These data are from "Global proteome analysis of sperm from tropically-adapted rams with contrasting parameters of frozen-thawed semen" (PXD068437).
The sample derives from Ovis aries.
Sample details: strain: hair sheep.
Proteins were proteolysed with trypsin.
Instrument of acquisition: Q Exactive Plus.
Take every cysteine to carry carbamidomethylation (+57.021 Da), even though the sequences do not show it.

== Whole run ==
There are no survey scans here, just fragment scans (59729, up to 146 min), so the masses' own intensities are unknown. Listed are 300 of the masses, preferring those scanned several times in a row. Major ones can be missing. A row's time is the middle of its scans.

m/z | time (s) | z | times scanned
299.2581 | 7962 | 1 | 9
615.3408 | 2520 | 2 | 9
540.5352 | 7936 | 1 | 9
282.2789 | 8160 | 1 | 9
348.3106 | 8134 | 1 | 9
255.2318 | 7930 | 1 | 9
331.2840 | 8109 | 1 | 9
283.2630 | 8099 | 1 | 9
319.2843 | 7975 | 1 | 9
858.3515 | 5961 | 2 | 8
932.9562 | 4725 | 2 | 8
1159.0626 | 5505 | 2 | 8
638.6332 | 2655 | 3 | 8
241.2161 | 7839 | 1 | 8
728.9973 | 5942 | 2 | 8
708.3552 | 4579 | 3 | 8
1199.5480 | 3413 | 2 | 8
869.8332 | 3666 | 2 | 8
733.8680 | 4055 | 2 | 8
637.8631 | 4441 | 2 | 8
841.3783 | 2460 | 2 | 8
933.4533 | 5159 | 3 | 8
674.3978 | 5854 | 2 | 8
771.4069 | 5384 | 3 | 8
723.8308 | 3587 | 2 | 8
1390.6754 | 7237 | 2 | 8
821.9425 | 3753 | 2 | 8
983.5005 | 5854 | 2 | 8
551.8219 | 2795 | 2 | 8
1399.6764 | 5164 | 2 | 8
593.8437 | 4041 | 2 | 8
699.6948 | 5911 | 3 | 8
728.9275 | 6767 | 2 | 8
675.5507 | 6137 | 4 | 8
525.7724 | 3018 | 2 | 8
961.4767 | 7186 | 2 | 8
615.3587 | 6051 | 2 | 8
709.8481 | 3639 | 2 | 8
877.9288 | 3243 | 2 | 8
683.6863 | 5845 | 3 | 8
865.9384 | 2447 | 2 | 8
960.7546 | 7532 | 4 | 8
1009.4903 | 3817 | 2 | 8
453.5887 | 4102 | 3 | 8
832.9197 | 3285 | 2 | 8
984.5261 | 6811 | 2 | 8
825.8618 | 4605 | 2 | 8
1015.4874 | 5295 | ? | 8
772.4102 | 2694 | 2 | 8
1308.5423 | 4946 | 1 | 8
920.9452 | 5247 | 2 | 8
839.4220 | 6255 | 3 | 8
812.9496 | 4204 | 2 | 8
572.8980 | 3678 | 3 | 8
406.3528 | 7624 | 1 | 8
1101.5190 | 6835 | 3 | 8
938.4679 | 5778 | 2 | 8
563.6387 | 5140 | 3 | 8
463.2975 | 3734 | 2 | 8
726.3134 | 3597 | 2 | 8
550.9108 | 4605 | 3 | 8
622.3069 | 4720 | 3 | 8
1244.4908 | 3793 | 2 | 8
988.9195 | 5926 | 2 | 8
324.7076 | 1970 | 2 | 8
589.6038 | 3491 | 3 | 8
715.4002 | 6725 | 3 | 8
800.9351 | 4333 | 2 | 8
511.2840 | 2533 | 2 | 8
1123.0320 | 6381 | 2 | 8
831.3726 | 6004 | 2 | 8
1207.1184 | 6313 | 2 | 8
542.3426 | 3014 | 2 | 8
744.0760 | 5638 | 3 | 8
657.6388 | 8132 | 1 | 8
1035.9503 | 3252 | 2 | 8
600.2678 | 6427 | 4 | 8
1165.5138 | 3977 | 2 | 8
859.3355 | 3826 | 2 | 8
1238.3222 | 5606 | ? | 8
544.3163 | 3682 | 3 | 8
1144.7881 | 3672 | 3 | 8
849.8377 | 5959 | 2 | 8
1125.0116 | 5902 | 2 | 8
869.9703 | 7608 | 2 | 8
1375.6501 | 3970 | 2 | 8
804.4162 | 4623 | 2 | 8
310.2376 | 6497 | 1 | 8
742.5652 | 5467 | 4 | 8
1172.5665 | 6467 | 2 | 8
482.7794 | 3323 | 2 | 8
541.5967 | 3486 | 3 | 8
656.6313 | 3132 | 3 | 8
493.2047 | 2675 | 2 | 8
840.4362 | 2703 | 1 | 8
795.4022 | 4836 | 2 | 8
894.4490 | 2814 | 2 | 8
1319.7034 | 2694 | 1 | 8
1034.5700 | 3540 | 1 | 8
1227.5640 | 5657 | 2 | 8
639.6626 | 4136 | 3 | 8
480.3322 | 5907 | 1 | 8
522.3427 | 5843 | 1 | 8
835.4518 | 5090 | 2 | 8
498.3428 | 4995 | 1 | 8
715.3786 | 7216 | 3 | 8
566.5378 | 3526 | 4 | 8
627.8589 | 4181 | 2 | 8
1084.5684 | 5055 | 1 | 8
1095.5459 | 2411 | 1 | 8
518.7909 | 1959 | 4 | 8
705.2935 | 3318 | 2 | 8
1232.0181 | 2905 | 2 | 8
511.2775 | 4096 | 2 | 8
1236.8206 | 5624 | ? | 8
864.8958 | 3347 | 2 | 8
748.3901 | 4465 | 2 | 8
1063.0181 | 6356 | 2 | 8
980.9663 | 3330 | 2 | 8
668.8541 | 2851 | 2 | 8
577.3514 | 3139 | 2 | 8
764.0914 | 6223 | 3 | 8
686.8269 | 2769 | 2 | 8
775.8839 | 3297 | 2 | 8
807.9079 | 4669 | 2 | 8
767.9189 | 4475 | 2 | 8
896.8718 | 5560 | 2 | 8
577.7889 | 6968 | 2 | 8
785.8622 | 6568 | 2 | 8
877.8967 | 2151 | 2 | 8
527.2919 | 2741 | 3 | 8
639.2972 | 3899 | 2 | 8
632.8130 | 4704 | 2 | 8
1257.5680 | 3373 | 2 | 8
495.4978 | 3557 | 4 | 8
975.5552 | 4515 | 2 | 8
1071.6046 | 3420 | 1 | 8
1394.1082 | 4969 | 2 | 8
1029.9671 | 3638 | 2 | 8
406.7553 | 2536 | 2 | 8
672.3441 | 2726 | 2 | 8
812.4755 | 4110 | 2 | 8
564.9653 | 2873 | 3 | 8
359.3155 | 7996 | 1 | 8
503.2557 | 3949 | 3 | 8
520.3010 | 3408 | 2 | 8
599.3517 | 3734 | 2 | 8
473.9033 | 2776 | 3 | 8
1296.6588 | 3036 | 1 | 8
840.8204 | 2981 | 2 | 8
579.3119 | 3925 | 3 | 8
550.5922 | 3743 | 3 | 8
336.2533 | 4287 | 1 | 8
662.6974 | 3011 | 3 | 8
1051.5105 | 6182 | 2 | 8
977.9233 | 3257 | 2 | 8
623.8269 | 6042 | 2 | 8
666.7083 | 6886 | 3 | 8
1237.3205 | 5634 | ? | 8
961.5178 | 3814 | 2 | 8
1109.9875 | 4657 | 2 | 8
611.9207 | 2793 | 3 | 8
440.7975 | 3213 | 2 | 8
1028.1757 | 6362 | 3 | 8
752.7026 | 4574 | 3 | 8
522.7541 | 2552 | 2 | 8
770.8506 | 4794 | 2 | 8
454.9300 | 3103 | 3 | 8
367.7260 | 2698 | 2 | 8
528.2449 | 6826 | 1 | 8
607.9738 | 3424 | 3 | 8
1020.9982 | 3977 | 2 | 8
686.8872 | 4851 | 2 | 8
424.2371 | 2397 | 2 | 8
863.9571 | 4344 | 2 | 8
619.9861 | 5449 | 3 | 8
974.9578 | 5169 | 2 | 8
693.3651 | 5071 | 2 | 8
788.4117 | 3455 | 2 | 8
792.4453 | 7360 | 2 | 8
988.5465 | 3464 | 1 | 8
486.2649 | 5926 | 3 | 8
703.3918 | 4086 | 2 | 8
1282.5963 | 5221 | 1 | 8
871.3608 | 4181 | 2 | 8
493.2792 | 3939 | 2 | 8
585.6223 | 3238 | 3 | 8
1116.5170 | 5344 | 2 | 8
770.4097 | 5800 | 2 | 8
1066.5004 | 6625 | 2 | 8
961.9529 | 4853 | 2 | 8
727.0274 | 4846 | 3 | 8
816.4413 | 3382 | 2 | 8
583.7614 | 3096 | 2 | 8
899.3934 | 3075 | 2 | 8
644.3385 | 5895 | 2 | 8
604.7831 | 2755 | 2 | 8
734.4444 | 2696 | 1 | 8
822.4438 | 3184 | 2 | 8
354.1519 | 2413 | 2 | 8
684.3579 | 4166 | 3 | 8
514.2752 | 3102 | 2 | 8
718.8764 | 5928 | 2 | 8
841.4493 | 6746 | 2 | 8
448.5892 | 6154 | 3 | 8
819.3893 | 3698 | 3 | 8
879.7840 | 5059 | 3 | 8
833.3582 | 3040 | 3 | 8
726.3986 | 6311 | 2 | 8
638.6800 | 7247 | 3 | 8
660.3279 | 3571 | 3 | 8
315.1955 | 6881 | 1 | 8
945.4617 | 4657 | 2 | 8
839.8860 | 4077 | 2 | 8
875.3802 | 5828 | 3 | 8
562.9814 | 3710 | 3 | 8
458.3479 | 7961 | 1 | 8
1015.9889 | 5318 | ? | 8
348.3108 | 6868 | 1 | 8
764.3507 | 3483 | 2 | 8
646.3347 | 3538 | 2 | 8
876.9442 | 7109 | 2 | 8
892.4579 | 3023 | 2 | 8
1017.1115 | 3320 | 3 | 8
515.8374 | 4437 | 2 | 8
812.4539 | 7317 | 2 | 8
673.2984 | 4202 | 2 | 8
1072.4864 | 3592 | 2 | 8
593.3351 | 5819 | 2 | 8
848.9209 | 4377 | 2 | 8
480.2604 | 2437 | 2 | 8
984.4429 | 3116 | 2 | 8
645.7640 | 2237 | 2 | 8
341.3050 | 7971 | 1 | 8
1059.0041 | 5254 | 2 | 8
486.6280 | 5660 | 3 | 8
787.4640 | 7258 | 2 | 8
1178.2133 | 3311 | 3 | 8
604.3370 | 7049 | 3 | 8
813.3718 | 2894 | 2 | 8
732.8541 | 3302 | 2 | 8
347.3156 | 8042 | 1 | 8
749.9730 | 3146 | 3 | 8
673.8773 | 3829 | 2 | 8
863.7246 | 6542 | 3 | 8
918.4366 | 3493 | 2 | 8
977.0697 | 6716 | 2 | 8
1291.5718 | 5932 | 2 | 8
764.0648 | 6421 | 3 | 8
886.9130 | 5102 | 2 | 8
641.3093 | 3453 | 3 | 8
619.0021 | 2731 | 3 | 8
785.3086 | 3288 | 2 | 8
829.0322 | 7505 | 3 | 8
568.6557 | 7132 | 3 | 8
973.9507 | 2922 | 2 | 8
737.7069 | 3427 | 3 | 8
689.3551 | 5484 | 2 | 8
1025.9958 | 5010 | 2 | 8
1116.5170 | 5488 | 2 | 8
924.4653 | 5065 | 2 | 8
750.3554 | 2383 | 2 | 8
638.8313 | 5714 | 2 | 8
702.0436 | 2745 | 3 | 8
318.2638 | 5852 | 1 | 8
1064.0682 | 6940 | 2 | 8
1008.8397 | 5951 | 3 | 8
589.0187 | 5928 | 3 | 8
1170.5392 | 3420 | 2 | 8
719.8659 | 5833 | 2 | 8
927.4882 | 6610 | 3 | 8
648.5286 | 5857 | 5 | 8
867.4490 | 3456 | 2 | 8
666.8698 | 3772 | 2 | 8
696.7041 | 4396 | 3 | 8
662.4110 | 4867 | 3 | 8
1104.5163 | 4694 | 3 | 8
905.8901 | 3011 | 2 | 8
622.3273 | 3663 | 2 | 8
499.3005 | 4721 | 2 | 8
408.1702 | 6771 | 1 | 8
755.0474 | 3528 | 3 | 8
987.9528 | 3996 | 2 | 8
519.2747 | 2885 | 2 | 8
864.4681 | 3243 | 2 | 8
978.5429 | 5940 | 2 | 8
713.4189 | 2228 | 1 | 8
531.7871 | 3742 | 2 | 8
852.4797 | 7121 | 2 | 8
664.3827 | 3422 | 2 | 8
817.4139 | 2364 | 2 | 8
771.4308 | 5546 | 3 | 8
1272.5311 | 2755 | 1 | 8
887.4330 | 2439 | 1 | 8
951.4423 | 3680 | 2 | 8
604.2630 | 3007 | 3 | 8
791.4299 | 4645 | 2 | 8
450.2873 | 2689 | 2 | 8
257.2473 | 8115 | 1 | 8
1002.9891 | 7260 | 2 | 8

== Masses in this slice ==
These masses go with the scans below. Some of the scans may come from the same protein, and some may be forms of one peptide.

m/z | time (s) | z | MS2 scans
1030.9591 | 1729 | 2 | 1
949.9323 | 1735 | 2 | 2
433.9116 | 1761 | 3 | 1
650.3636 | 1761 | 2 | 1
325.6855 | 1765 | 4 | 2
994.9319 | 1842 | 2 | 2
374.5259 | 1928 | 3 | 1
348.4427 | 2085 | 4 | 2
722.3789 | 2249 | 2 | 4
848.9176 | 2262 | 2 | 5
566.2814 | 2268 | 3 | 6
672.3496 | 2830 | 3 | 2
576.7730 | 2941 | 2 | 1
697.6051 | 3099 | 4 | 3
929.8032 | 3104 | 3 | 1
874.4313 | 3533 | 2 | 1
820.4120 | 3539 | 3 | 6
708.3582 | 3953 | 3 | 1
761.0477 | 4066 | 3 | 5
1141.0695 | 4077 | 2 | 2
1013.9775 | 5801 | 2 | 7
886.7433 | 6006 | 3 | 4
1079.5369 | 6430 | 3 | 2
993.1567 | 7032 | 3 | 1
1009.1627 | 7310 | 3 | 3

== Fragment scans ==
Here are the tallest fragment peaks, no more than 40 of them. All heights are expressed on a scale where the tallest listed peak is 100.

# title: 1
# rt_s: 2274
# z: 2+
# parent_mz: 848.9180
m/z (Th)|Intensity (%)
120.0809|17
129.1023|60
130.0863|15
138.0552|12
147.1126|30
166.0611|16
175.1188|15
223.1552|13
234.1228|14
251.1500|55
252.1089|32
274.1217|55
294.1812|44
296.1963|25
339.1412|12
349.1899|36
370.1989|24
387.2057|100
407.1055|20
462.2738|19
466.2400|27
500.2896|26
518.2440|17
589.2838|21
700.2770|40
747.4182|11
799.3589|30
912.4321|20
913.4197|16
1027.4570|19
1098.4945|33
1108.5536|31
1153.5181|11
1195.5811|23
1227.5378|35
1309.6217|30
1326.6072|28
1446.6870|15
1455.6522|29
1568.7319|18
Proposed sequence: LHHNSPVLVCMDFK, 99%
From: Zona pellucida binding protein 2 (ZPBP2, A0AC11BFT2)
Assignments: 120.0809 = Imm-F | 129.1023 = y1-H2O | 130.0863 = y1-NH3 | 147.1126 = y1 | 223.1552 = a2 | 251.1500 = b2 | 294.1812 = y2 | 339.1412 = internal HNS | 370.1989 = b3-H2O | 407.1055 = internal CMD | 589.2838 = b5 | 700.2770 = y5 | 912.4321 = y7 | 1108.5536 = y9 | 1195.5811 = y10 | 1309.6217 = y11 | 1446.6870 = y12

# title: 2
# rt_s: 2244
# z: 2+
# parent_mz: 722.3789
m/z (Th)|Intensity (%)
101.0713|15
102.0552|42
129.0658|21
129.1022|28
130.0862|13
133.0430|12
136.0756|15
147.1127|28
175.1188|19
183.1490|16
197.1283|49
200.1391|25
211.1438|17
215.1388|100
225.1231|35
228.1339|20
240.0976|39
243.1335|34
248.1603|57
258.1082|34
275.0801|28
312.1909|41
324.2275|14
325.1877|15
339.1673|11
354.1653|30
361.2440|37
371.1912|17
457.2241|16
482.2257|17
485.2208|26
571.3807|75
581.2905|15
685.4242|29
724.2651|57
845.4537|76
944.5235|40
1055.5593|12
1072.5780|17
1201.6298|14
Proposed sequence: ELEQVCNPIITK, 99%
From: Heat shock protein family A (Hsp70) member 1 like (HSPA1L, A0AC11ANN5)
Assignments: 101.0713 = Imm-Q | 102.0552 = a1 | 129.1022 = y1-H2O | 130.0862 = y1-NH3 | 133.0430 = Imm-C(cam) | 147.1127 = y1 | 183.1490 = internal PI-CO | 200.1391 = internal QV-CO | 211.1438 = internal PI | 215.1388 = a2 | 225.1231 = b2-H2O | 228.1339 = internal QV | 240.0976 = internal EQ-H2O | 243.1335 = b2 | 248.1603 = y2 | 258.1082 = internal EQ | 275.0801 = internal CN | 324.2275 = internal PII | 325.1877 = internal NPI | 354.1653 = b3-H2O | 361.2440 = y3 | 371.1912 = internal LEQ | 482.2257 = b4-H2O | 485.2208 = internal CNPI | 571.3807 = y5 | 581.2905 = b5-H2O | 685.4242 = y6 | 845.4537 = y7 | 944.5235 = y8 | 1055.5593 = y9-NH3 | 1072.5780 = y9 | 1201.6298 = y10

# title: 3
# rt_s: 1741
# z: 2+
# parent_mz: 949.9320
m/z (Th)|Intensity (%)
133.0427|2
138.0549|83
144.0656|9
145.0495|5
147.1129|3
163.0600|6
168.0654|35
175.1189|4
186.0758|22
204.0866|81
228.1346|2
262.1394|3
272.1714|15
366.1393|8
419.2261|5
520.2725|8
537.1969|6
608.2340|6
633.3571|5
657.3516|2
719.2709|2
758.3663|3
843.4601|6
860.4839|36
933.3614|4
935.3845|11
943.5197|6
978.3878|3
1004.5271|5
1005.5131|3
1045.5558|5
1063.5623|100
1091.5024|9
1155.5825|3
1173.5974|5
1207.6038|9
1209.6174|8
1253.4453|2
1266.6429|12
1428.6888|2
Proposed sequence: IN(+1038.38)ITNTGK, 90%
From: Zona pellucida binding protein 2 (ZPBP2, A0AC11BFT2)
Assignments: 138.0549 = HexNAc fragment | 144.0656 = HexNAc fragment | 147.1129 = y1 | 168.0654 = HexNAc-2H2O | 186.0758 = HexNAc-H2O | 204.0866 = HexNAc | 228.1346 = b2 | 366.1393 = HexHexNAc | 419.2261 = y4 | 520.2725 = y5 | 633.3571 = y6 | 657.3516 = b6 | 860.4839 = Y0 | 1063.5623 = Y1 | 1209.6174 = Y1+Fuc | 1266.6429 = Y2 | 1428.6888 = Y3

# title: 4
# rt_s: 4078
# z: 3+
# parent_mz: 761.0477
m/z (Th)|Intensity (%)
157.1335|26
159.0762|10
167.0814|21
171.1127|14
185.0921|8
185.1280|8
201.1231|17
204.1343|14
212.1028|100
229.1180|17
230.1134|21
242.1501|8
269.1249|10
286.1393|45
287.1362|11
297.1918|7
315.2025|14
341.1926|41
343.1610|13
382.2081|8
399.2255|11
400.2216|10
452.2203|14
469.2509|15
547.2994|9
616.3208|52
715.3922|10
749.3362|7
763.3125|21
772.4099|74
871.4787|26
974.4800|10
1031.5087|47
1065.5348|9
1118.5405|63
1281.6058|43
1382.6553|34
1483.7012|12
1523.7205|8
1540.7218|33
Proposed sequence: GTAIGIDLGTTYSCVGVFQHGK, 99%
From: Heat shock protein family A (Hsp70) member 1 like (HSPA1L, A0AC11ANN5)
Assignments: 157.1335 = internal AI-CO | 159.0762 = b2 | 171.1127 = internal IG | 185.1280 = internal AI | 201.1231 = internal ID-CO | 204.1343 = y2 | 212.1028 = b3-H2O | 229.1180 = internal ID | 230.1134 = b3 | 242.1501 = internal AIG | 286.1393 = internal GID | 341.1926 = y3 | 382.2081 = b5-H2O | 399.2255 = internal IGID | 400.2216 = b5 | 452.2203 = y4-NH3 | 469.2509 = y4 | 616.3208 = y5 | 715.3922 = y6 | 772.4099 = y7 | 871.4787 = y8 | 1031.5087 = y9 | 1118.5405 = y10 | 1281.6058 = y11 | 1382.6553 = y12 | 1483.7012 = y13 | 1540.7218 = y14

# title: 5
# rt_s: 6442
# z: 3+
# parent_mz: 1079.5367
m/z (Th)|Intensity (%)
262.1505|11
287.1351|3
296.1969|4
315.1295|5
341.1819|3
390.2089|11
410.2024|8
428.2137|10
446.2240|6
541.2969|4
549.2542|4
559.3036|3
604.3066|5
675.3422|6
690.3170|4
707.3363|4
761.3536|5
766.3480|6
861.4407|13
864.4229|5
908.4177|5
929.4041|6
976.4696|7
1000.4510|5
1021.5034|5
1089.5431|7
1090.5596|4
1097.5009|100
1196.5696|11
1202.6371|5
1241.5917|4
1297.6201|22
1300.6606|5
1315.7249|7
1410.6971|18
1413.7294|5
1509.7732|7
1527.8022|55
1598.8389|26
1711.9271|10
Proposed sequence: MKETAEAFLGYTVTNAVITVPAYFNDSQR, 99%
From: Heat shock protein family A (Hsp70) member 1 like (HSPA1L, A0AC11ANN5)
Assignments: 287.1351 = internal TNA | 390.2089 = y3 | 549.2542 = y9²⁺ | 690.3170 = b6 | 761.3536 = b7 | 766.3480 = y6 | 864.4229 = b16²⁺ | 908.4177 = b8 | 929.4041 = y7 | 1000.4510 = y8 | 1021.5034 = b9 | 1097.5009 = y9 | 1196.5696 = y10 | 1241.5917 = b11 | 1297.6201 = y11 | 1300.6606 = b24-H2O²⁺ | 1410.6971 = y12 | 1509.7732 = y13
Probably mixed in: SSASLIAPDLLLDSVAGAVDSR [z=2] - 262.1505 = y2 | 446.2240 = b5 | 604.3066 = y6 | 675.3422 = y7 | 861.4407 = y9 | 976.4696 = y10 | 1202.6371 = y12 | 1315.7249 = y13 | 1527.8022 = y15 | 1598.8389 = y16 | 1711.9271 = y17

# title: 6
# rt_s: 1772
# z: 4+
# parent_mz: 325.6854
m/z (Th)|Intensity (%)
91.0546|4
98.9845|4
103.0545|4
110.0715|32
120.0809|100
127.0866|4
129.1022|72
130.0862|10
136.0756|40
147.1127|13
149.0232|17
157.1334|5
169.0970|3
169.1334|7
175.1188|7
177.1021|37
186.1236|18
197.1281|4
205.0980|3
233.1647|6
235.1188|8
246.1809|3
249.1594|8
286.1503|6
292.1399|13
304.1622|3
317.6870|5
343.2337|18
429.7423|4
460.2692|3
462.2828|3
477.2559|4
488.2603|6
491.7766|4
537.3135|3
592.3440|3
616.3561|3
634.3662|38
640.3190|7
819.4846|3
Proposed sequence: GFIYGKPGHPVK, 99%
From: Zona pellucida binding protein 2 (ZPBP2, A0AC11BFT2)
Assignments: 110.0715 = Imm-H | 120.0809 = Imm-F | 129.1022 = y1-H2O | 130.0862 = y1-NH3 | 136.0756 = Imm-Y | 147.1127 = y1 | 169.1334 = internal PV-CO | 177.1021 = a2 | 186.1236 = internal GK | 197.1281 = internal PV | 205.0980 = b2 | 235.1188 = internal HP | 246.1809 = y2 | 292.1399 = internal PGH | 317.6870 = y6²⁺ | 343.2337 = y3 | 462.2828 = y4-H2O | 488.2603 = internal PGHPV | 491.7766 = y9²⁺ | 537.3135 = y5 | 634.3662 = y6 | 819.4846 = y8

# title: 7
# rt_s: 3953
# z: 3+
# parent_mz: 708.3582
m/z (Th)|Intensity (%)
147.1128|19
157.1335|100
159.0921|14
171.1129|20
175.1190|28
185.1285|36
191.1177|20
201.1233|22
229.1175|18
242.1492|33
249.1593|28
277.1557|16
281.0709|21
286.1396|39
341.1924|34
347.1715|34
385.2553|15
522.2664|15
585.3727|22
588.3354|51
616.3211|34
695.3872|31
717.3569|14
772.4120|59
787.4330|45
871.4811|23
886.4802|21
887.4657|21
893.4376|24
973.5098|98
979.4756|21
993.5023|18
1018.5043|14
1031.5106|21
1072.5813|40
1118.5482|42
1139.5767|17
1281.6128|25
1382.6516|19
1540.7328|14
Relative to scan 4, the neutral mass is about 158.07 Da lighter. The peaks in common include that scan's y5, y7, y8, y9, y10, y11, y12 and y14. Shifted by that mass: that scan's b5 to 242.1492 (b3 here).
Proposed sequence: AIGIDLGTTYSCVGVFQHGK, 99%
From: Heat shock protein family A (Hsp70) member 1 like (HSPA1L, A0AC11ANN5)
Assignments: 147.1128 = y1 | 157.1335 = a2 | 185.1285 = b2 | 242.1492 = b3 | 286.1396 = internal GID | 341.1924 = y3 | 616.3211 = y5 | 772.4120 = y7 | 871.4811 = y8 | 1031.5106 = y9 | 1118.5482 = y10 | 1281.6128 = y11 | 1382.6516 = y12 | 1540.7328 = y14

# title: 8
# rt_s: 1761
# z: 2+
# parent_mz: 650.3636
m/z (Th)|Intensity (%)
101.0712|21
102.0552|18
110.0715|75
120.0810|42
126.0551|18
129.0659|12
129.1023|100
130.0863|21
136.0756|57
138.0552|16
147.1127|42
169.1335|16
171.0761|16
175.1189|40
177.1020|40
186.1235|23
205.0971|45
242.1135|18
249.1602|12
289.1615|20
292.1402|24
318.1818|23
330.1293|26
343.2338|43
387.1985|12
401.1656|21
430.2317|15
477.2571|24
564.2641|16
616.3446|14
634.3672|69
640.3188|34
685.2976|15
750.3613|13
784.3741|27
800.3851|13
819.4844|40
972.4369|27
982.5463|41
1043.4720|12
Same neutral mass as scan 6, in a different charge state and at about the same time. The peaks in common include scan 6's b2, y1, y3, y6 and y8.
Proposed sequence: GFIYGKPGHPVK, 99%
From: Zona pellucida binding protein 2 (ZPBP2, A0AC11BFT2)
Assignments: 110.0715 = Imm-H | 120.0810 = Imm-F | 129.1023 = y1-H2O | 130.0863 = y1-NH3 | 136.0756 = Imm-Y | 147.1127 = y1 | 177.1020 = a2 | 186.1235 = internal GK | 205.0971 = b2 | 292.1402 = internal PGH | 318.1818 = b3 | 343.2338 = y3 | 634.3672 = y6 | 819.4844 = y8 | 982.5463 = y9

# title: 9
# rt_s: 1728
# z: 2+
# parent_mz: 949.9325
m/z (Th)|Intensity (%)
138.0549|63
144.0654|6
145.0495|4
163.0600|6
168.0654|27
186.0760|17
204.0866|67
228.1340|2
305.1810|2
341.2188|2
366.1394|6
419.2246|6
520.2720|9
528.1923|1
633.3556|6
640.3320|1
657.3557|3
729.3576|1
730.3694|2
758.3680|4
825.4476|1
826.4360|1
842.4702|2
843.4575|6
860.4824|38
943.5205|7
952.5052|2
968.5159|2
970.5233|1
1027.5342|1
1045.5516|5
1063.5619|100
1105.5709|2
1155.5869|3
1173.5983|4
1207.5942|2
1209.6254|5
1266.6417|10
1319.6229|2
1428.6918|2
Proposed sequence: IN(+1038.38)ITNTGK, 90%
From: Zona pellucida binding protein 2 (ZPBP2, A0AC11BFT2)
Assignments: 138.0549 = HexNAc fragment | 144.0654 = HexNAc fragment | 168.0654 = HexNAc-2H2O | 186.0760 = HexNAc-H2O | 204.0866 = HexNAc | 228.1340 = b2 | 305.1810 = y3 | 341.2188 = b3 | 366.1394 = HexHexNAc | 419.2246 = y4 | 520.2720 = y5 | 528.1923 = Hex2HexNAc | 633.3556 = y6 | 640.3320 = b6-NH3 | 657.3557 = b6 | 730.3694 = y7-NH3 | 860.4824 = Y0 | 1063.5619 = Y1 | 1209.6254 = Y1+Fuc | 1266.6417 = Y2 | 1428.6918 = Y3

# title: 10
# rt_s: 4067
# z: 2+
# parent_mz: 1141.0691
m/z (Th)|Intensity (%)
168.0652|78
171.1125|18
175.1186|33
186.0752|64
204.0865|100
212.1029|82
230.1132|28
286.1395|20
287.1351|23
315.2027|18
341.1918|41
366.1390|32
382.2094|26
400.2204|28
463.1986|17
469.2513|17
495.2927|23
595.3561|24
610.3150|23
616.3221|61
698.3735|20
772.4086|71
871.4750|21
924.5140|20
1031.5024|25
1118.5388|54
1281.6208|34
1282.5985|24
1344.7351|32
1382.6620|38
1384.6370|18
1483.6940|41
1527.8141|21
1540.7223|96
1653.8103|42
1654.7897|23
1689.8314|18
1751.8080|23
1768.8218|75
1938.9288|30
Same neutral mass as scan 4, at another charge and at about the same time. Shared peaks include that scan's y7, y8, y9, y10, y11, y12, y13 and y14.
Proposed sequence: GTAIGIDLGTTYSCVGVFQHGK, 99%
From: Heat shock protein family A (Hsp70) member 1 like (HSPA1L, A0AC11ANN5)
Assignments: 171.1125 = internal IG | 212.1029 = b3-H2O | 230.1132 = b3 | 286.1395 = internal GID | 341.1918 = y3 | 382.2094 = b5-H2O | 400.2204 = b5 | 469.2513 = y4 | 495.2927 = b6-H2O | 610.3150 = b7-H2O | 616.3221 = y5 | 698.3735 = y6-NH3 | 772.4086 = y7 | 871.4750 = y8 | 1031.5024 = y9 | 1118.5388 = y10 | 1281.6208 = y11 | 1382.6620 = y12 | 1483.6940 = y13 | 1540.7223 = y14 | 1653.8103 = y15 | 1751.8080 = y16-NH3 | 1768.8218 = y16 | 1938.9288 = y18

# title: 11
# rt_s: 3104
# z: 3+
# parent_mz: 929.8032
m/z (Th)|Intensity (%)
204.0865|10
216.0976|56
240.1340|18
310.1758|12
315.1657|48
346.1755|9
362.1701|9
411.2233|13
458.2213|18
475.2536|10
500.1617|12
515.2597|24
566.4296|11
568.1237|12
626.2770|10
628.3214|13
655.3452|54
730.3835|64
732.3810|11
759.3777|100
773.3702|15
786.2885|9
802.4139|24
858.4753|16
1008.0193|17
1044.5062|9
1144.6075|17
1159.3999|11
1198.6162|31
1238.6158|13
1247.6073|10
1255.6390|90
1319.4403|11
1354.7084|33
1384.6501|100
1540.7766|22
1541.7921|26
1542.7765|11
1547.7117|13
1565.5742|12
Proposed sequence: AEKETVDPTYLWVGPNEKPLSGSNR, 90%
From: Zona pellucida binding protein 2 (ZPBP2, A0AC11BFT2)
Assignments: 362.1701 = internal PTY | 458.2213 = b4 | 475.2536 = internal PTYL | 628.3214 = y12²⁺ | 730.3835 = y7 | 773.3702 = b7 | 858.4753 = y8 | 1008.0193 = y18²⁺ | 1198.6162 = y11 | 1238.6158 = y12-NH3 | 1247.6073 = b11 | 1255.6390 = y12 | 1354.7084 = y13 | 1540.7766 = y14 | 1541.7921 = y14 13C

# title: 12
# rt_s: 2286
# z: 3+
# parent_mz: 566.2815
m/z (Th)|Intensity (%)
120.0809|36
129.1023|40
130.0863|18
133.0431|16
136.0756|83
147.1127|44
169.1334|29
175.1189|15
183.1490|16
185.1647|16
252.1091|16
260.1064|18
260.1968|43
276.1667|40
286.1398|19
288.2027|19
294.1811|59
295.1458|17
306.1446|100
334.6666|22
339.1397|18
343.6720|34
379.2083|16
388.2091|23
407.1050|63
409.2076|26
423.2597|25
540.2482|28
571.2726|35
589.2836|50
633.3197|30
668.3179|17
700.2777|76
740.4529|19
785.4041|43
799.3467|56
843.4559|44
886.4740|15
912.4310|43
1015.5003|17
Same neutral mass as scan 1, at another charge and at about the same time. Shared peaks include scan 1's b5, y1, y2, y5 and y7.
Proposed sequence: LHHNSPVLVCMDFK, 99%
From: Zona pellucida binding protein 2 (ZPBP2, A0AC11BFT2)
Assignments: 120.0809 = Imm-F | 129.1023 = y1-H2O | 130.0863 = y1-NH3 | 133.0431 = Imm-C(cam) | 147.1127 = y1 | 252.1091 = internal HN | 260.1064 = internal VC | 286.1398 = b5-H2O²⁺ | 294.1811 = y2 | 295.1458 = b5²⁺ | 334.6666 = b6-H2O²⁺ | 339.1397 = internal HNS | 343.6720 = b6²⁺ | 388.2091 = b3 | 407.1050 = internal CMD | 409.2076 = y3 | 540.2482 = y4 | 571.2726 = b5-H2O | 589.2836 = b5 | 700.2777 = y5 | 785.4041 = b7 | 799.3467 = y6 | 912.4310 = y7

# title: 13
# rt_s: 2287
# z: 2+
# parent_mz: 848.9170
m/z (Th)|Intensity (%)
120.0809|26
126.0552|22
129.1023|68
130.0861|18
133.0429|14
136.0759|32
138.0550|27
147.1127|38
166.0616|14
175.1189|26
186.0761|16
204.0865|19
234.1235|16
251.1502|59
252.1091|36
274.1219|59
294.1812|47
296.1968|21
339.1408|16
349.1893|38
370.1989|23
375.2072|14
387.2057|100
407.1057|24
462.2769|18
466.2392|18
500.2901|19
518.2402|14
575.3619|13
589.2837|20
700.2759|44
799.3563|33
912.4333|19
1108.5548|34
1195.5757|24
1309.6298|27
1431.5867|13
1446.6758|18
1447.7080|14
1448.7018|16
Same precursor as scan 1 and at about the same time. The peaks in common include that scan's y1, y2, y5, y7, y9, y10, y11 and y12.
Proposed sequence: LHHNSPVLVCMDFK, 99%
From: Zona pellucida binding protein 2 (ZPBP2, A0AC11BFT2)
Assignments: 120.0809 = Imm-F | 129.1023 = y1-H2O | 130.0861 = y1-NH3 | 133.0429 = Imm-C(cam) | 147.1127 = y1 | 251.1502 = b2 | 294.1812 = y2 | 339.1408 = internal HNS | 370.1989 = b3-H2O | 407.1057 = internal CMD | 589.2837 = b5 | 700.2759 = y5 | 799.3563 = y6 | 912.4333 = y7 | 1108.5548 = y9 | 1195.5757 = y10 | 1309.6298 = y11 | 1446.6758 = y12

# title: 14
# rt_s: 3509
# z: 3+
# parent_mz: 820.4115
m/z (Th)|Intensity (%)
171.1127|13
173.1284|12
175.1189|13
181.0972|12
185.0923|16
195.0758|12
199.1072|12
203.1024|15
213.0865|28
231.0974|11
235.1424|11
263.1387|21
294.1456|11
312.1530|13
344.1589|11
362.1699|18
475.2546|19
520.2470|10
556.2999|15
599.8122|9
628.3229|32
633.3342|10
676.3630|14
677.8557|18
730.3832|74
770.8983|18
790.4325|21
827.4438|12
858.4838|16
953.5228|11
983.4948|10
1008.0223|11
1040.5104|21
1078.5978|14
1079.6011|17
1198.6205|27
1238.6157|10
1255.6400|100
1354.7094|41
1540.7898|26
Compared with scan 11, the neutral mass is about 328.18 Da lighter. The peaks in common include that scan's y7, y8, y11, y12, y12²⁺, y13, y14 and y18²⁺.
Proposed sequence: ETVDPTYLWVGPNEKPLSGSNR, 99%
From: Zona pellucida binding protein 2 (ZPBP2, A0AC11BFT2)
Assignments: 171.1127 = internal PT-CO | 175.1189 = y1 | 181.0972 = internal PT-H2O | 199.1072 = internal PT | 203.1024 = a2 | 213.0865 = b2-H2O | 231.0974 = b2 | 312.1530 = b3-H2O | 344.1589 = internal PTY-H2O | 362.1699 = internal PTY | 475.2546 = internal PTYL | 520.2470 = y5 | 599.8122 = y11²⁺ | 628.3229 = y12²⁺ | 633.3342 = y6 | 677.8557 = y13²⁺ | 730.3832 = y7 | 770.8983 = y14²⁺ | 827.4438 = y15²⁺ | 858.4838 = y8 | 1008.0223 = y18²⁺ | 1198.6205 = y11 | 1238.6157 = y12-NH3 | 1255.6400 = y12 | 1354.7094 = y13 | 1540.7898 = y14

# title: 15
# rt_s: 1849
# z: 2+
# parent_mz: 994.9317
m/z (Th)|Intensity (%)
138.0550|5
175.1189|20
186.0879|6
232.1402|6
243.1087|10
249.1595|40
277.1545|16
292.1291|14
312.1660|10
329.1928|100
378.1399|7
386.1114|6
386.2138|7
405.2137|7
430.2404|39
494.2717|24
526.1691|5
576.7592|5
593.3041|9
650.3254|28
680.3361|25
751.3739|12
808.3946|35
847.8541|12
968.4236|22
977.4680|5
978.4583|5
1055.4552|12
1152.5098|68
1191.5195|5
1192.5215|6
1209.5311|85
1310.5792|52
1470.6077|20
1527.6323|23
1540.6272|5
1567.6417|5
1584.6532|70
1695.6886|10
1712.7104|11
Proposed sequence: LYQGGCTGPSCGTGYTPGR, 99%
From: Heat shock protein family A (Hsp70) member 1 like (HSPA1L, A0AC11ANN5)
Assignments: 175.1189 = y1 | 186.0879 = internal QG | 232.1402 = y2 | 243.1087 = internal QGG | 249.1595 = a2 | 277.1545 = b2 | 292.1291 = internal YQ | 312.1660 = y3-NH3 | 329.1928 = y3 | 405.2137 = b3 | 430.2404 = y4 | 576.7592 = y11²⁺ | 593.3041 = y5 | 650.3254 = y6 | 751.3739 = y7 | 808.3946 = y8 | 847.8541 = y17-H2O²⁺ | 968.4236 = y9 | 1055.4552 = y10 | 1152.5098 = y11 | 1191.5195 = y12-H2O | 1192.5215 = y12-H2O 13C | 1209.5311 = y12 | 1310.5792 = y13 | 1470.6077 = y14 | 1527.6323 = y15 | 1584.6532 = y16 | 1695.6886 = y17-NH3 | 1712.7104 = y17

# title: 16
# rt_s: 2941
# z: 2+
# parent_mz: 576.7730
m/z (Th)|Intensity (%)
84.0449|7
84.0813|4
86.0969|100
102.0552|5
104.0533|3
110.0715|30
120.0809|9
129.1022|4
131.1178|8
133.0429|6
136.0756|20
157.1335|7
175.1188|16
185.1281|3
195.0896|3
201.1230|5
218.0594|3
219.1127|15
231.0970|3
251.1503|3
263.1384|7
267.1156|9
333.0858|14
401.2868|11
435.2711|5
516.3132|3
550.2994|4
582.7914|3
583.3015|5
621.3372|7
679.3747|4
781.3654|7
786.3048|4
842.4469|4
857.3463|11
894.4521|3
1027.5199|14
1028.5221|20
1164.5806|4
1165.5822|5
Proposed sequence: EELCADLFR, 90%
From: Heat shock protein family A (Hsp70) member 1 like (HSPA1L, A0AC11ANN5)
Assignments: 84.0449 = Imm-E-H2O | 86.0969 = Imm-L/I | 102.0552 = a1 | 120.0809 = Imm-F | 133.0429 = Imm-C(cam) | 175.1188 = y1 | 231.0970 = a2 | 435.2711 = y3 | 550.2994 = y4 | 621.3372 = y5 | 781.3654 = y6 | 894.4521 = y7

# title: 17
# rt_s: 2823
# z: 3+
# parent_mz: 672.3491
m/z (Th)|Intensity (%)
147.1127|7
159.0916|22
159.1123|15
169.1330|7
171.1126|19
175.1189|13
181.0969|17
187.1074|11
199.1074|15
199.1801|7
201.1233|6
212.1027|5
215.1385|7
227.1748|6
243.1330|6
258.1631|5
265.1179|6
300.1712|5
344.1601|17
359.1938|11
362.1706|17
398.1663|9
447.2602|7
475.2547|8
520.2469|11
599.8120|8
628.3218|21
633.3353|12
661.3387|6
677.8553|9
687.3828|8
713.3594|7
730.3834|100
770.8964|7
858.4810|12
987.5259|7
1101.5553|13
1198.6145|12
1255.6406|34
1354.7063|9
Relative to scan 14, the neutral mass is about 444.19 Da lighter. Shared peaks include that scan's y8, y11, y11²⁺, y12, y12²⁺, y13, y13²⁺ and y14²⁺.
Proposed sequence: PTYLWVGPNEKPLSGSNR, 99%
From: Zona pellucida binding protein 2 (ZPBP2, A0AC11BFT2)
Assignments: 159.0916 = Imm-W | 171.1126 = a2 | 175.1189 = y1 | 181.0969 = b2-H2O | 199.1074 = b2 | 201.1233 = internal LS | 212.1027 = internal PN | 265.1179 = internal TY | 300.1712 = internal LW | 344.1601 = b3-H2O | 362.1706 = b3 | 398.1663 = internal GPNE | 447.2602 = a4 | 475.2547 = b4 | 520.2469 = y5 | 599.8120 = y11²⁺ | 628.3218 = y12²⁺ | 633.3353 = y6 | 661.3387 = b5 | 677.8553 = y13²⁺ | 713.3594 = y7-NH3 | 730.3834 = y7 | 770.8964 = y14²⁺ | 858.4810 = y8 | 987.5259 = y9 | 1101.5553 = y10 | 1198.6145 = y11 | 1255.6406 = y12 | 1354.7063 = y13

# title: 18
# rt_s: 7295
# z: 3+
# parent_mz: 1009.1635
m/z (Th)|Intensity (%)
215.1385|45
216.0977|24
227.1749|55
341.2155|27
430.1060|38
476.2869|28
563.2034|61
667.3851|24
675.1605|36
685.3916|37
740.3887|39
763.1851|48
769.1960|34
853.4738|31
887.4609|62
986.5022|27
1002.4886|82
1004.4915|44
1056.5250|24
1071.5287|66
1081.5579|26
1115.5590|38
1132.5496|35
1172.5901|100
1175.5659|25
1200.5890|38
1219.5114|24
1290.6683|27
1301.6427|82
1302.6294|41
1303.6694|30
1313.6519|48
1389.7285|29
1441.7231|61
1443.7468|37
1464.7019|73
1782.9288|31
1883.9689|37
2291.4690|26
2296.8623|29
Proposed sequence: TLSSSTQANLEIDSLYEGIDFYTSITR isolated at M+1, 90%
From: Heat shock protein family A (Hsp70) member 1 like (HSPA1L, A0AC11ANN5)
Assignments: 215.1385 = b2 | 476.2869 = y4 | 740.3887 = y6 | 887.4609 = y7 | 1002.4886 = y8 | 1115.5590 = y9 | 1132.5496 = b11 | 1172.5901 = y10 | 1301.6427 = y11 | 1464.7019 = y12

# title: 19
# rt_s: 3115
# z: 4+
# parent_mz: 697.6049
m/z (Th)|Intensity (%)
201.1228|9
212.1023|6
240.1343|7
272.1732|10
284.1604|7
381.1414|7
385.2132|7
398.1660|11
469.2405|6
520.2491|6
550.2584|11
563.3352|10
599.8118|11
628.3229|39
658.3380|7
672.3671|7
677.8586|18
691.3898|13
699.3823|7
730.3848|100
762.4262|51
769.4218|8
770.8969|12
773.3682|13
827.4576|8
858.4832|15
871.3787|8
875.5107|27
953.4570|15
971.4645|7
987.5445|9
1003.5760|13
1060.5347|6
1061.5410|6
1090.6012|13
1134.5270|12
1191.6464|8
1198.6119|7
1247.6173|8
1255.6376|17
The same neutral mass as scan 11, in a different charge state and at about the same time. Recurring here: scan 11's b7, b11, y7, y8, y11, y12 and y12²⁺.
Proposed sequence: AEKETVDPTYLWVGPNEKPLSGSNR, 90%
From: Zona pellucida binding protein 2 (ZPBP2, A0AC11BFT2)
Assignments: 201.1228 = internal TV | 212.1023 = internal PN | 398.1660 = internal GPNE | 469.2405 = internal PNEK | 520.2491 = y5 | 599.8118 = y11²⁺ | 628.3229 = y12²⁺ | 658.3380 = b6 | 677.8586 = y13²⁺ | 730.3848 = y7 | 770.8969 = y14²⁺ | 773.3682 = b7 | 858.4832 = y8 | 953.4570 = b9-H2O | 971.4645 = b9 | 1134.5270 = b10 | 1198.6119 = y11 | 1247.6173 = b11 | 1255.6376 = y12

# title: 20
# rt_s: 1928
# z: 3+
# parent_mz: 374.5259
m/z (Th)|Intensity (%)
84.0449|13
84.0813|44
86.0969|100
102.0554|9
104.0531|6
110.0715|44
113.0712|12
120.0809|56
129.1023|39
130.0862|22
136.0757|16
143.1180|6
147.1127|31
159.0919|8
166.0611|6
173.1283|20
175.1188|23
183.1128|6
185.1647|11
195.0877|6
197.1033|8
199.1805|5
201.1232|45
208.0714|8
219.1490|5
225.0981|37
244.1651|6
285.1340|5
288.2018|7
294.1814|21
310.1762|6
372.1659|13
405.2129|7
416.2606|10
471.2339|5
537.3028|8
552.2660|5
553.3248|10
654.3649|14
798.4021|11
Proposed sequence: VSHFVEEFK, 99%
From: Heat shock protein family A (Hsp70) member 1 like (HSPA1L, A0AC11ANN5)
Assignments: 84.0449 = Imm-E-H2O | 84.0813 = Imm-K-NH3 | 102.0554 = Imm-E | 110.0715 = Imm-H | 120.0809 = Imm-F | 129.1023 = y1-H2O | 130.0862 = y1-NH3 | 147.1127 = y1 | 294.1814 = y2 | 372.1659 = internal SHF | 405.2129 = y3-H2O | 471.2339 = b4 | 552.2660 = y4 | 798.4021 = y6

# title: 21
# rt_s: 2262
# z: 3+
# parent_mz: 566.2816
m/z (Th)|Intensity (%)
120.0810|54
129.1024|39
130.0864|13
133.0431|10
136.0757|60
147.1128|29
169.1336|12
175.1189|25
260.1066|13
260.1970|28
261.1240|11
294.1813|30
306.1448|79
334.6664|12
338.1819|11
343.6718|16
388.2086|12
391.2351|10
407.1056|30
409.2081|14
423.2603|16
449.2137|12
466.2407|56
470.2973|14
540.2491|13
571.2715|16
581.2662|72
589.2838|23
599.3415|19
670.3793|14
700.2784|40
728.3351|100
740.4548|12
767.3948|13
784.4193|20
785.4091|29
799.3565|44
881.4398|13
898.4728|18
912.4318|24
Same precursor as scan 12 and at about the same time. Recurring here: scan 12's b6²⁺, b7, y1, y2, y3, y4, y5 and y7.
Proposed sequence: LHHNSPVLVCMDFK, 99%
From: Zona pellucida binding protein 2 (ZPBP2, A0AC11BFT2)
Assignments: 120.0810 = Imm-F | 129.1024 = y1-H2O | 130.0864 = y1-NH3 | 133.0431 = Imm-C(cam) | 147.1128 = y1 | 294.1813 = y2 | 334.6664 = b6-H2O²⁺ | 343.6718 = b6²⁺ | 388.2086 = b3 | 407.1056 = internal CMD | 409.2081 = y3 | 540.2491 = y4 | 571.2715 = b5-H2O | 589.2838 = b5 | 700.2784 = y5 | 767.3948 = b7-H2O | 785.4091 = b7 | 912.4318 = y7

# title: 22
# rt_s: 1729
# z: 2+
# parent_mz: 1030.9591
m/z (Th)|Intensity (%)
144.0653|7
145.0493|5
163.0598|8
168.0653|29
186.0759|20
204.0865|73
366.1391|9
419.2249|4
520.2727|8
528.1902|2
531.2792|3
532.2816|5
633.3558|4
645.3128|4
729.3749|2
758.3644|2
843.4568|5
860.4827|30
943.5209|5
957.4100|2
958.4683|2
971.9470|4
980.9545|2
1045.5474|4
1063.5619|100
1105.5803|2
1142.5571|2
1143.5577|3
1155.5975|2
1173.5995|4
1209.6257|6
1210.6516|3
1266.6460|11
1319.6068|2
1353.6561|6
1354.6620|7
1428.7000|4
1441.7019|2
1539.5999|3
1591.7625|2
Proposed sequence: IN(+1200.43)ITNTGK, 90%
From: Zona pellucida binding protein 2 (ZPBP2, A0AC11BFT2)
Assignments: 144.0653 = HexNAc fragment | 168.0653 = HexNAc-2H2O | 186.0759 = HexNAc-H2O | 204.0865 = HexNAc | 366.1391 = HexHexNAc | 419.2249 = y4 | 520.2727 = y5 | 528.1902 = Hex2HexNAc | 532.2816 = Y1²⁺ | 633.3558 = y6 | 729.3749 = y7-H2O | 860.4827 = Y0 | 1063.5619 = Y1 | 1209.6257 = Y1+Fuc | 1266.6460 = Y2 | 1428.7000 = Y3

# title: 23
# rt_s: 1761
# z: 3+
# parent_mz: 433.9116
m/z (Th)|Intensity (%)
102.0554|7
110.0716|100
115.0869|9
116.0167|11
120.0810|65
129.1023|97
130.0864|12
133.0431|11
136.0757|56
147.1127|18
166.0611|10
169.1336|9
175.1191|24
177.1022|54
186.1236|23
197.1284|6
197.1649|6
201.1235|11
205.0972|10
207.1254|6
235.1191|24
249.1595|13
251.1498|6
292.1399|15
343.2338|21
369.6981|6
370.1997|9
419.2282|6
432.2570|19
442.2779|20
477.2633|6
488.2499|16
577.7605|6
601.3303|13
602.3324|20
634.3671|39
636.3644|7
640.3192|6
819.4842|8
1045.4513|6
The same neutral mass as scan 8, at another charge and at about the same time. The peaks in common include scan 8's b2, y1, y3, y6 and y8.
Proposed sequence: GFIYGKPGHPVK, 90%
From: Zona pellucida binding protein 2 (ZPBP2, A0AC11BFT2)
Assignments: 110.0716 = Imm-H | 120.0810 = Imm-F | 129.1023 = y1-H2O | 130.0864 = y1-NH3 | 136.0757 = Imm-Y | 147.1127 = y1 | 169.1336 = internal PV-CO | 177.1022 = a2 | 186.1236 = internal GK | 197.1284 = internal PV | 205.0972 = b2 | 207.1254 = internal HP-CO | 235.1191 = internal HP | 292.1399 = internal PGH | 343.2338 = y3 | 634.3671 = y6 | 819.4842 = y8

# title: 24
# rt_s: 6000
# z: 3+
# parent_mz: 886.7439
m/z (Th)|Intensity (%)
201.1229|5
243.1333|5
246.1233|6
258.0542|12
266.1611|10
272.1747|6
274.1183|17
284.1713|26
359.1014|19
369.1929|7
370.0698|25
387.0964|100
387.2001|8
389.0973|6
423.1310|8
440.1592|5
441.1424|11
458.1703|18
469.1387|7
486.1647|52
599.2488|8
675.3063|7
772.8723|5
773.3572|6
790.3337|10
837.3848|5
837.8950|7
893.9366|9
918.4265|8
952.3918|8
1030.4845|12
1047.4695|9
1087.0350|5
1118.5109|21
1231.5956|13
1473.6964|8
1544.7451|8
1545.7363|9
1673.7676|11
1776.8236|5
Proposed sequence: CN(-17.03)EVLSWLEANQLAEKDEFDHK, 75%
From: Heat shock protein family A (Hsp70) member 1 like (HSPA1L, A0AC11ANN5), if the peptide is right
Assignments: 201.1229 = internal LS | 243.1333 = internal LE | 246.1233 = internal SW-CO | 258.0542 = b2 | 266.1611 = y2-H2O | 274.1183 = internal SW | 284.1713 = y2 | 359.1014 = a3 | 369.1929 = internal LSW-H2O | 370.0698 = b3-NH3 | 387.0964 = b3 | 387.2001 = internal LSW | 458.1703 = a4 | 469.1387 = b4-NH3 | 486.1647 = b4 | 599.2488 = b5 | 675.3063 = y5 | 772.8723 = y13²⁺ | 790.3337 = y6 | 837.3848 = y14²⁺ | 893.9366 = y15²⁺ | 918.4265 = y7 | 1030.4845 = y17²⁺ | 1047.4695 = y8 | 1087.0350 = y18²⁺ | 1118.5109 = y9 | 1231.5956 = y10 | 1473.6964 = y12 | 1544.7451 = y13 | 1545.7363 = y13 13C | 1673.7676 = y14

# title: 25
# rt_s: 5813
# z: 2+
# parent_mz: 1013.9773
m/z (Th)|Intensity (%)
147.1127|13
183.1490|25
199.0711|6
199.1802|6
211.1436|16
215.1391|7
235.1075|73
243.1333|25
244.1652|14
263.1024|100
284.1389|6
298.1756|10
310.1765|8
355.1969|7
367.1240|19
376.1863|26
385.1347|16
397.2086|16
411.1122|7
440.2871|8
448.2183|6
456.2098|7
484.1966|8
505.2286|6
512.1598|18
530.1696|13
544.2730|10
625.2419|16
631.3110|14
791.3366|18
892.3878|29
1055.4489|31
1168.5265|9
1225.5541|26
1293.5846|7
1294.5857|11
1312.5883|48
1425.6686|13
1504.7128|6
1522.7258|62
Proposed sequence: DFLEPLSGLYTCSFSYK, 99%
From: Zona pellucida binding protein 2 (ZPBP2, A0AC11BFT2)
Assignments: 147.1127 = y1 | 183.1490 = internal PL-CO | 211.1436 = internal PL | 215.1391 = internal LE-CO | 235.1075 = a2 | 243.1333 = internal LE | 263.1024 = b2 | 298.1756 = internal PLS | 310.1765 = y2 | 355.1969 = internal PLSG | 376.1863 = b3 | 397.2086 = y3 | 505.2286 = b4 | 544.2730 = y4 | 631.3110 = y5 | 791.3366 = y6 | 892.3878 = y7 | 1055.4489 = y8 | 1168.5265 = y9 | 1225.5541 = y10 | 1294.5857 = y11-H2O | 1312.5883 = y11 | 1425.6686 = y12 | 1504.7128 = y13-H2O | 1522.7258 = y13

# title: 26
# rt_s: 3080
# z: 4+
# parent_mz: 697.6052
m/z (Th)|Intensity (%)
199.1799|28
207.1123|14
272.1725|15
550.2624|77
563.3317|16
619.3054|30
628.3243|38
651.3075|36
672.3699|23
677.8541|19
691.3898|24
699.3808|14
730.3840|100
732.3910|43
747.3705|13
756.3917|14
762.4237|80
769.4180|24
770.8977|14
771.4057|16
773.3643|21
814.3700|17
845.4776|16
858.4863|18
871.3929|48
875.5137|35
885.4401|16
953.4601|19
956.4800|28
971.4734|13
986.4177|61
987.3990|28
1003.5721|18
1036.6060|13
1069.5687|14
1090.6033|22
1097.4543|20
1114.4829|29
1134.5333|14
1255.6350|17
The same precursor as scan 19. Shared peaks include scan 19's b9, b10, y7, y8, y12, y12²⁺, y13²⁺ and y14²⁺.
Proposed sequence: AEKETVDPTYLWVGPNEKPLSGSNR, 90%
From: Zona pellucida binding protein 2 (ZPBP2, A0AC11BFT2)
Assignments: 628.3243 = y12²⁺ | 677.8541 = y13²⁺ | 730.3840 = y7 | 770.8977 = y14²⁺ | 771.4057 = y14²⁺ 13C | 773.3643 = b7 | 858.4863 = y8 | 953.4601 = b9-H2O | 971.4734 = b9 | 1134.5333 = b10 | 1255.6350 = y12

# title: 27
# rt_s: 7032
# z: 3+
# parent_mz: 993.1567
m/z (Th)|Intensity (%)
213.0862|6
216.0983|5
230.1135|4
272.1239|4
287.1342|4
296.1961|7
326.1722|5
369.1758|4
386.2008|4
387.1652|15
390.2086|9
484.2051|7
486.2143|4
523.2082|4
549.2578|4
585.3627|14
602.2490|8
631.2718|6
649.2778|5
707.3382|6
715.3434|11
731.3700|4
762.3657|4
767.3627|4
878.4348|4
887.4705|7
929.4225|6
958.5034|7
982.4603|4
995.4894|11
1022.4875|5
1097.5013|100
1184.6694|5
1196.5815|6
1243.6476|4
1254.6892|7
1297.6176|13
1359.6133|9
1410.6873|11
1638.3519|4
Compared with scan 5, this peptide measures about 259.14 Da lighter. Shared peaks include that scan's y3, y7, y9, y9²⁺, y10, y11 and y12. Shifted by that mass: scan 5's b8 to 649.2778 (b6 here), b9 to 762.3657 (b7 here), b11 to 982.4603 (b9 here).
Proposed sequence: ETAEAFLGYTVTNAVITVPAYFNDSQR, 90%
From: Heat shock protein family A (Hsp70) member 1 like (HSPA1L, A0AC11ANN5)
Assignments: 213.0862 = b2-H2O | 216.0983 = internal TN | 272.1239 = internal AEA | 287.1342 = internal TNA | 386.2008 = internal VTNA | 390.2086 = y3 | 484.2051 = b5-H2O | 549.2578 = y9²⁺ | 602.2490 = y5-NH3 | 631.2718 = b6-H2O | 649.2778 = b6 | 762.3657 = b7 | 929.4225 = y7 | 982.4603 = b9 | 1097.5013 = y9 | 1196.5815 = y10 | 1297.6176 = y11 | 1410.6873 = y12

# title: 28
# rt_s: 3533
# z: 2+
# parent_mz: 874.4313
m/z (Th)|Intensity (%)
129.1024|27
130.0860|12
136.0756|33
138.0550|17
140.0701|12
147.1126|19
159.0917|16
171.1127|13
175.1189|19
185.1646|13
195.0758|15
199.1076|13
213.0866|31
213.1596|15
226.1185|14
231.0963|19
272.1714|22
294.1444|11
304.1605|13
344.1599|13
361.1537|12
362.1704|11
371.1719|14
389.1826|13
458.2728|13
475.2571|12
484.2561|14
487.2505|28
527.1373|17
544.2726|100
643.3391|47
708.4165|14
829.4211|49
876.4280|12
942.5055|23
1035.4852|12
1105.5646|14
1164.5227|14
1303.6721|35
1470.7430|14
Relative to scan 14, the neutral mass is about 711.36 Da lighter. The peaks in common include that scan's b2. Shifted by that mass: scan 14's y11 to 487.2505 (y4 here), y12 to 544.2726 (y5 here), y13 to 643.3391 (y6 here), y14 to 829.4211 (y7 here).
Proposed sequence: ETVDPTYLWVGPNEK, 99%
From: Zona pellucida binding protein 2 (ZPBP2, A0AC11BFT2)
Assignments: 129.1024 = y1-H2O | 130.0860 = y1-NH3 | 136.0756 = Imm-Y | 147.1126 = y1 | 159.0917 = Imm-W | 171.1127 = internal PT-CO | 199.1076 = internal PT | 213.0866 = b2-H2O | 231.0963 = b2 | 344.1599 = internal PTY-H2O | 362.1704 = internal PTY | 475.2571 = internal PTYL | 487.2505 = y4 | 544.2726 = y5 | 643.3391 = y6 | 829.4211 = y7 | 942.5055 = y8 | 1105.5646 = y9 | 1303.6721 = y11

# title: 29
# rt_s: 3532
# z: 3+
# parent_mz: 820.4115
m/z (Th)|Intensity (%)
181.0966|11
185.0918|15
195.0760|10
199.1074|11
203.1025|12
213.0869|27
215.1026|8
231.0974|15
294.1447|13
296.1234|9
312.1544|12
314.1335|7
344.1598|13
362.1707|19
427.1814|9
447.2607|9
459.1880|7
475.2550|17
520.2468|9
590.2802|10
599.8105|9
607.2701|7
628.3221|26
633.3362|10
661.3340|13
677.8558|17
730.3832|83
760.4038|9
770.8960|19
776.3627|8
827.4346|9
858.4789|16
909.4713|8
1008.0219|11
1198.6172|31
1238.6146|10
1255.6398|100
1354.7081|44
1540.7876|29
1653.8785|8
Same precursor as scan 14 and at about the same time. Recurring here: scan 14's y12, y12²⁺, y13, y13²⁺, y14, y14²⁺, y15²⁺ and y18²⁺.
Proposed sequence: ETVDPTYLWVGPNEKPLSGSNR, 99%
From: Zona pellucida binding protein 2 (ZPBP2, A0AC11BFT2)
Assignments: 181.0966 = internal PT-H2O | 199.1074 = internal PT | 203.1025 = a2 | 213.0869 = b2-H2O | 215.1026 = internal VD | 231.0974 = b2 | 296.1234 = internal DPT-H2O | 312.1544 = b3-H2O | 314.1335 = internal DPT | 344.1598 = internal PTY-H2O | 362.1707 = internal PTY | 427.1814 = b4-H2O | 475.2550 = internal PTYL | 520.2468 = y5 | 599.8105 = y11²⁺ | 628.3221 = y12²⁺ | 633.3362 = y6 | 661.3340 = internal PTYLW | 677.8558 = y13²⁺ | 730.3832 = y7 | 760.4038 = internal PTYLWV | 770.8960 = y14²⁺ | 827.4346 = y15²⁺ | 858.4789 = y8 | 1008.0219 = y18²⁺ | 1198.6172 = y11 | 1238.6146 = y12-NH3 | 1255.6398 = y12 | 1354.7081 = y13 | 1540.7876 = y14 | 1653.8785 = y15

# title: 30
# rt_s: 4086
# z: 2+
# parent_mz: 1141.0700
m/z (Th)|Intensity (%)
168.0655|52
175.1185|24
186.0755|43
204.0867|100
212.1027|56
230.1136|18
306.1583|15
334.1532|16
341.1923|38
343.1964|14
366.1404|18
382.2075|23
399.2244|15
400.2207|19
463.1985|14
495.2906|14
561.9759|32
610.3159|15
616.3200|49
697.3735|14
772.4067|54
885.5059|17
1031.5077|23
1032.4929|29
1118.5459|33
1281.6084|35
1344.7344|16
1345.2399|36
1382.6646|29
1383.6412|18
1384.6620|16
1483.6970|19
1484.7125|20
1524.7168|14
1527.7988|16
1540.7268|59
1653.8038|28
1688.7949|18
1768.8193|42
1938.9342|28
The same precursor as scan 10 and at about the same time. The peaks in common include that scan's y10, y11, y12, y13, y14, y15, y16 and y18.
Proposed sequence: GTAIGIDLGTTYSCVGVFQHGK, 99%
From: Heat shock protein family A (Hsp70) member 1 like (HSPA1L, A0AC11ANN5)
Assignments: 212.1027 = b3-H2O | 230.1136 = b3 | 341.1923 = y3 | 343.1964 = b4 | 382.2075 = b5-H2O | 399.2244 = internal IGID | 400.2207 = b5 | 495.2906 = b6-H2O | 610.3159 = b7-H2O | 616.3200 = y5 | 772.4067 = y7 | 1031.5077 = y9 | 1118.5459 = y10 | 1281.6084 = y11 | 1382.6646 = y12 | 1483.6970 = y13 | 1484.7125 = y13 13C | 1540.7268 = y14 | 1653.8038 = y15 | 1768.8193 = y16 | 1938.9342 = y18

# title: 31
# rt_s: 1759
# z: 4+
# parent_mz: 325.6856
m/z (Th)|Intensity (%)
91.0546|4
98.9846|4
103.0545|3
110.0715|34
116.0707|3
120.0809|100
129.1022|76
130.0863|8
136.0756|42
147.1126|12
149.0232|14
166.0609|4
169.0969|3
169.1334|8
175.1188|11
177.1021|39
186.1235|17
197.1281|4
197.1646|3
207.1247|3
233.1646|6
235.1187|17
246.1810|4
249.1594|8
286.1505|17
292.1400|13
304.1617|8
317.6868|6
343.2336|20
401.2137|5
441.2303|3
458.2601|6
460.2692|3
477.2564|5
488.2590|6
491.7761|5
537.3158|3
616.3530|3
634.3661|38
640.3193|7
Same neutral mass as scan 23, at another charge and at about the same time. Recurring here: scan 23's y1, y3 and y6.
Proposed sequence: GFIYGKPGHPVK, 99%
From: Zona pellucida binding protein 2 (ZPBP2, A0AC11BFT2)
Assignments: 110.0715 = Imm-H | 120.0809 = Imm-F | 129.1022 = y1-H2O | 130.0863 = y1-NH3 | 136.0756 = Imm-Y | 147.1126 = y1 | 169.1334 = internal PV-CO | 177.1021 = a2 | 186.1235 = internal GK | 197.1281 = internal PV | 207.1247 = internal HP-CO | 235.1187 = internal HP | 246.1810 = y2 | 292.1400 = internal PGH | 317.6868 = y6²⁺ | 343.2336 = y3 | 488.2590 = internal PGHPV | 491.7761 = y9²⁺ | 537.3158 = y5 | 634.3661 = y6

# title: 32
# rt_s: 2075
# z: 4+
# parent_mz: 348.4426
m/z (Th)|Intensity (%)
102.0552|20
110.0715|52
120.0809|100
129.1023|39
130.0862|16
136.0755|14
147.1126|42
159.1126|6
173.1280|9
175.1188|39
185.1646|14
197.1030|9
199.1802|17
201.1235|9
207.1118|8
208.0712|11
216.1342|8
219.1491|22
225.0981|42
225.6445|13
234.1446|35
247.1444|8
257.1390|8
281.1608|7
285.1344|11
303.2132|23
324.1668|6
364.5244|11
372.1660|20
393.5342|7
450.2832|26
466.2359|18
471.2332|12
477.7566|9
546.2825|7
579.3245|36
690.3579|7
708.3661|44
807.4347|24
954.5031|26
Proposed sequence: LVSHFVEEFKR, 99%
From: Heat shock protein family A (Hsp70) member 1 like (HSPA1L, A0AC11ANN5)
Assignments: 102.0552 = Imm-E | 110.0715 = Imm-H | 120.0809 = Imm-F | 175.1188 = y1 | 185.1646 = a2 | 197.1030 = internal SH-CO | 219.1491 = internal FV-CO | 225.0981 = internal SH | 225.6445 = y3²⁺ | 247.1444 = internal FV | 257.1390 = internal HF-CO | 281.1608 = y4-H2O²⁺ | 285.1344 = internal HF | 303.2132 = y2 | 324.1668 = internal VSH | 364.5244 = y8³⁺ | 372.1660 = internal SHF | 393.5342 = y9³⁺ | 450.2832 = y3 | 471.2332 = internal VSHF | 477.7566 = y7²⁺ | 546.2825 = y8²⁺ | 579.3245 = y4 | 690.3579 = y5-H2O | 708.3661 = y5 | 807.4347 = y6 | 954.5031 = y7

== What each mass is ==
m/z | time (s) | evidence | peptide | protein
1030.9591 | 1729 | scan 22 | IN(+1200.43)ITNTGK | ZPBP2
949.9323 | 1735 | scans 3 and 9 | IN(+1038.38)ITNTGK | ZPBP2
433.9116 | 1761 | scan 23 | GFIYGKPGHPVK | ZPBP2
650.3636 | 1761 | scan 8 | GFIYGKPGHPVK | ZPBP2
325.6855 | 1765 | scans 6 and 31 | GFIYGKPGHPVK | ZPBP2
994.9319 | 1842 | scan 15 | LYQGGCTGPSCGTGYTPGR | HSPA1L
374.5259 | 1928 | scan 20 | VSHFVEEFK | HSPA1L
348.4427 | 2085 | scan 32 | LVSHFVEEFKR | HSPA1L
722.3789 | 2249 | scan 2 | ELEQVCNPIITK | HSPA1L
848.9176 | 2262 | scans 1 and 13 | LHHNSPVLVCMDFK | ZPBP2
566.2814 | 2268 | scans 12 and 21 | LHHNSPVLVCMDFK | ZPBP2
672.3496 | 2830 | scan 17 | PTYLWVGPNEKPLSGSNR | ZPBP2
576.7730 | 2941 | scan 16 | EELCADLFR | HSPA1L
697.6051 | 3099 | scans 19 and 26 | AEKETVDPTYLWVGPNEKPLSGSNR | ZPBP2
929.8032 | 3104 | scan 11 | AEKETVDPTYLWVGPNEKPLSGSNR | ZPBP2
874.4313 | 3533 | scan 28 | ETVDPTYLWVGPNEK | ZPBP2
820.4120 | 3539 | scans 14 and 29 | ETVDPTYLWVGPNEKPLSGSNR | ZPBP2
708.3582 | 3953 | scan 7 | AIGIDLGTTYSCVGVFQHGK | HSPA1L
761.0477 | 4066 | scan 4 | GTAIGIDLGTTYSCVGVFQHGK | HSPA1L
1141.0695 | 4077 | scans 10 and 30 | GTAIGIDLGTTYSCVGVFQHGK | HSPA1L
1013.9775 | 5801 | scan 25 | DFLEPLSGLYTCSFSYK | ZPBP2
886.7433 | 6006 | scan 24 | CN(-17.03)EVLSWLEANQLAEKDEFDHK (uncertain) | HSPA1L, if the peptide is right
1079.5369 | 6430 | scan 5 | MKETAEAFLGYTVTNAVITVPAYFNDSQR | HSPA1L
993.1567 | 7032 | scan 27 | ETAEAFLGYTVTNAVITVPAYFNDSQR | HSPA1L
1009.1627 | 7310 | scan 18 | TLSSSTQANLEIDSLYEGIDFYTSITR isolated at M+1 | HSPA1L

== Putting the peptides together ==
- Scans 1, 3, 6, 8, 9, 11, 12, 13, 14, 17, 19, 21, 22, 23, 25, 26, 28, 29 and 31: 8 peptides of Zona pellucida binding protein 2 (ZPBP2, A0AC11BFT2). These scans cover residues 29-40, 45-58, 60-92 and 97-113 of its 326 residues.
- Scans 2, 4, 5, 7, 10, 15, 16, 18, 20, 27, 30 and 32: 10 peptides of Heat shock protein family A (Hsp70) member 1 like (HSPA1L, A0AC11ANN5). These scans cover residues 6-27, 129-157, 239-249, 275-301, 305-313 and 600-630 of its 641 residues. Scan 24 may belong here too.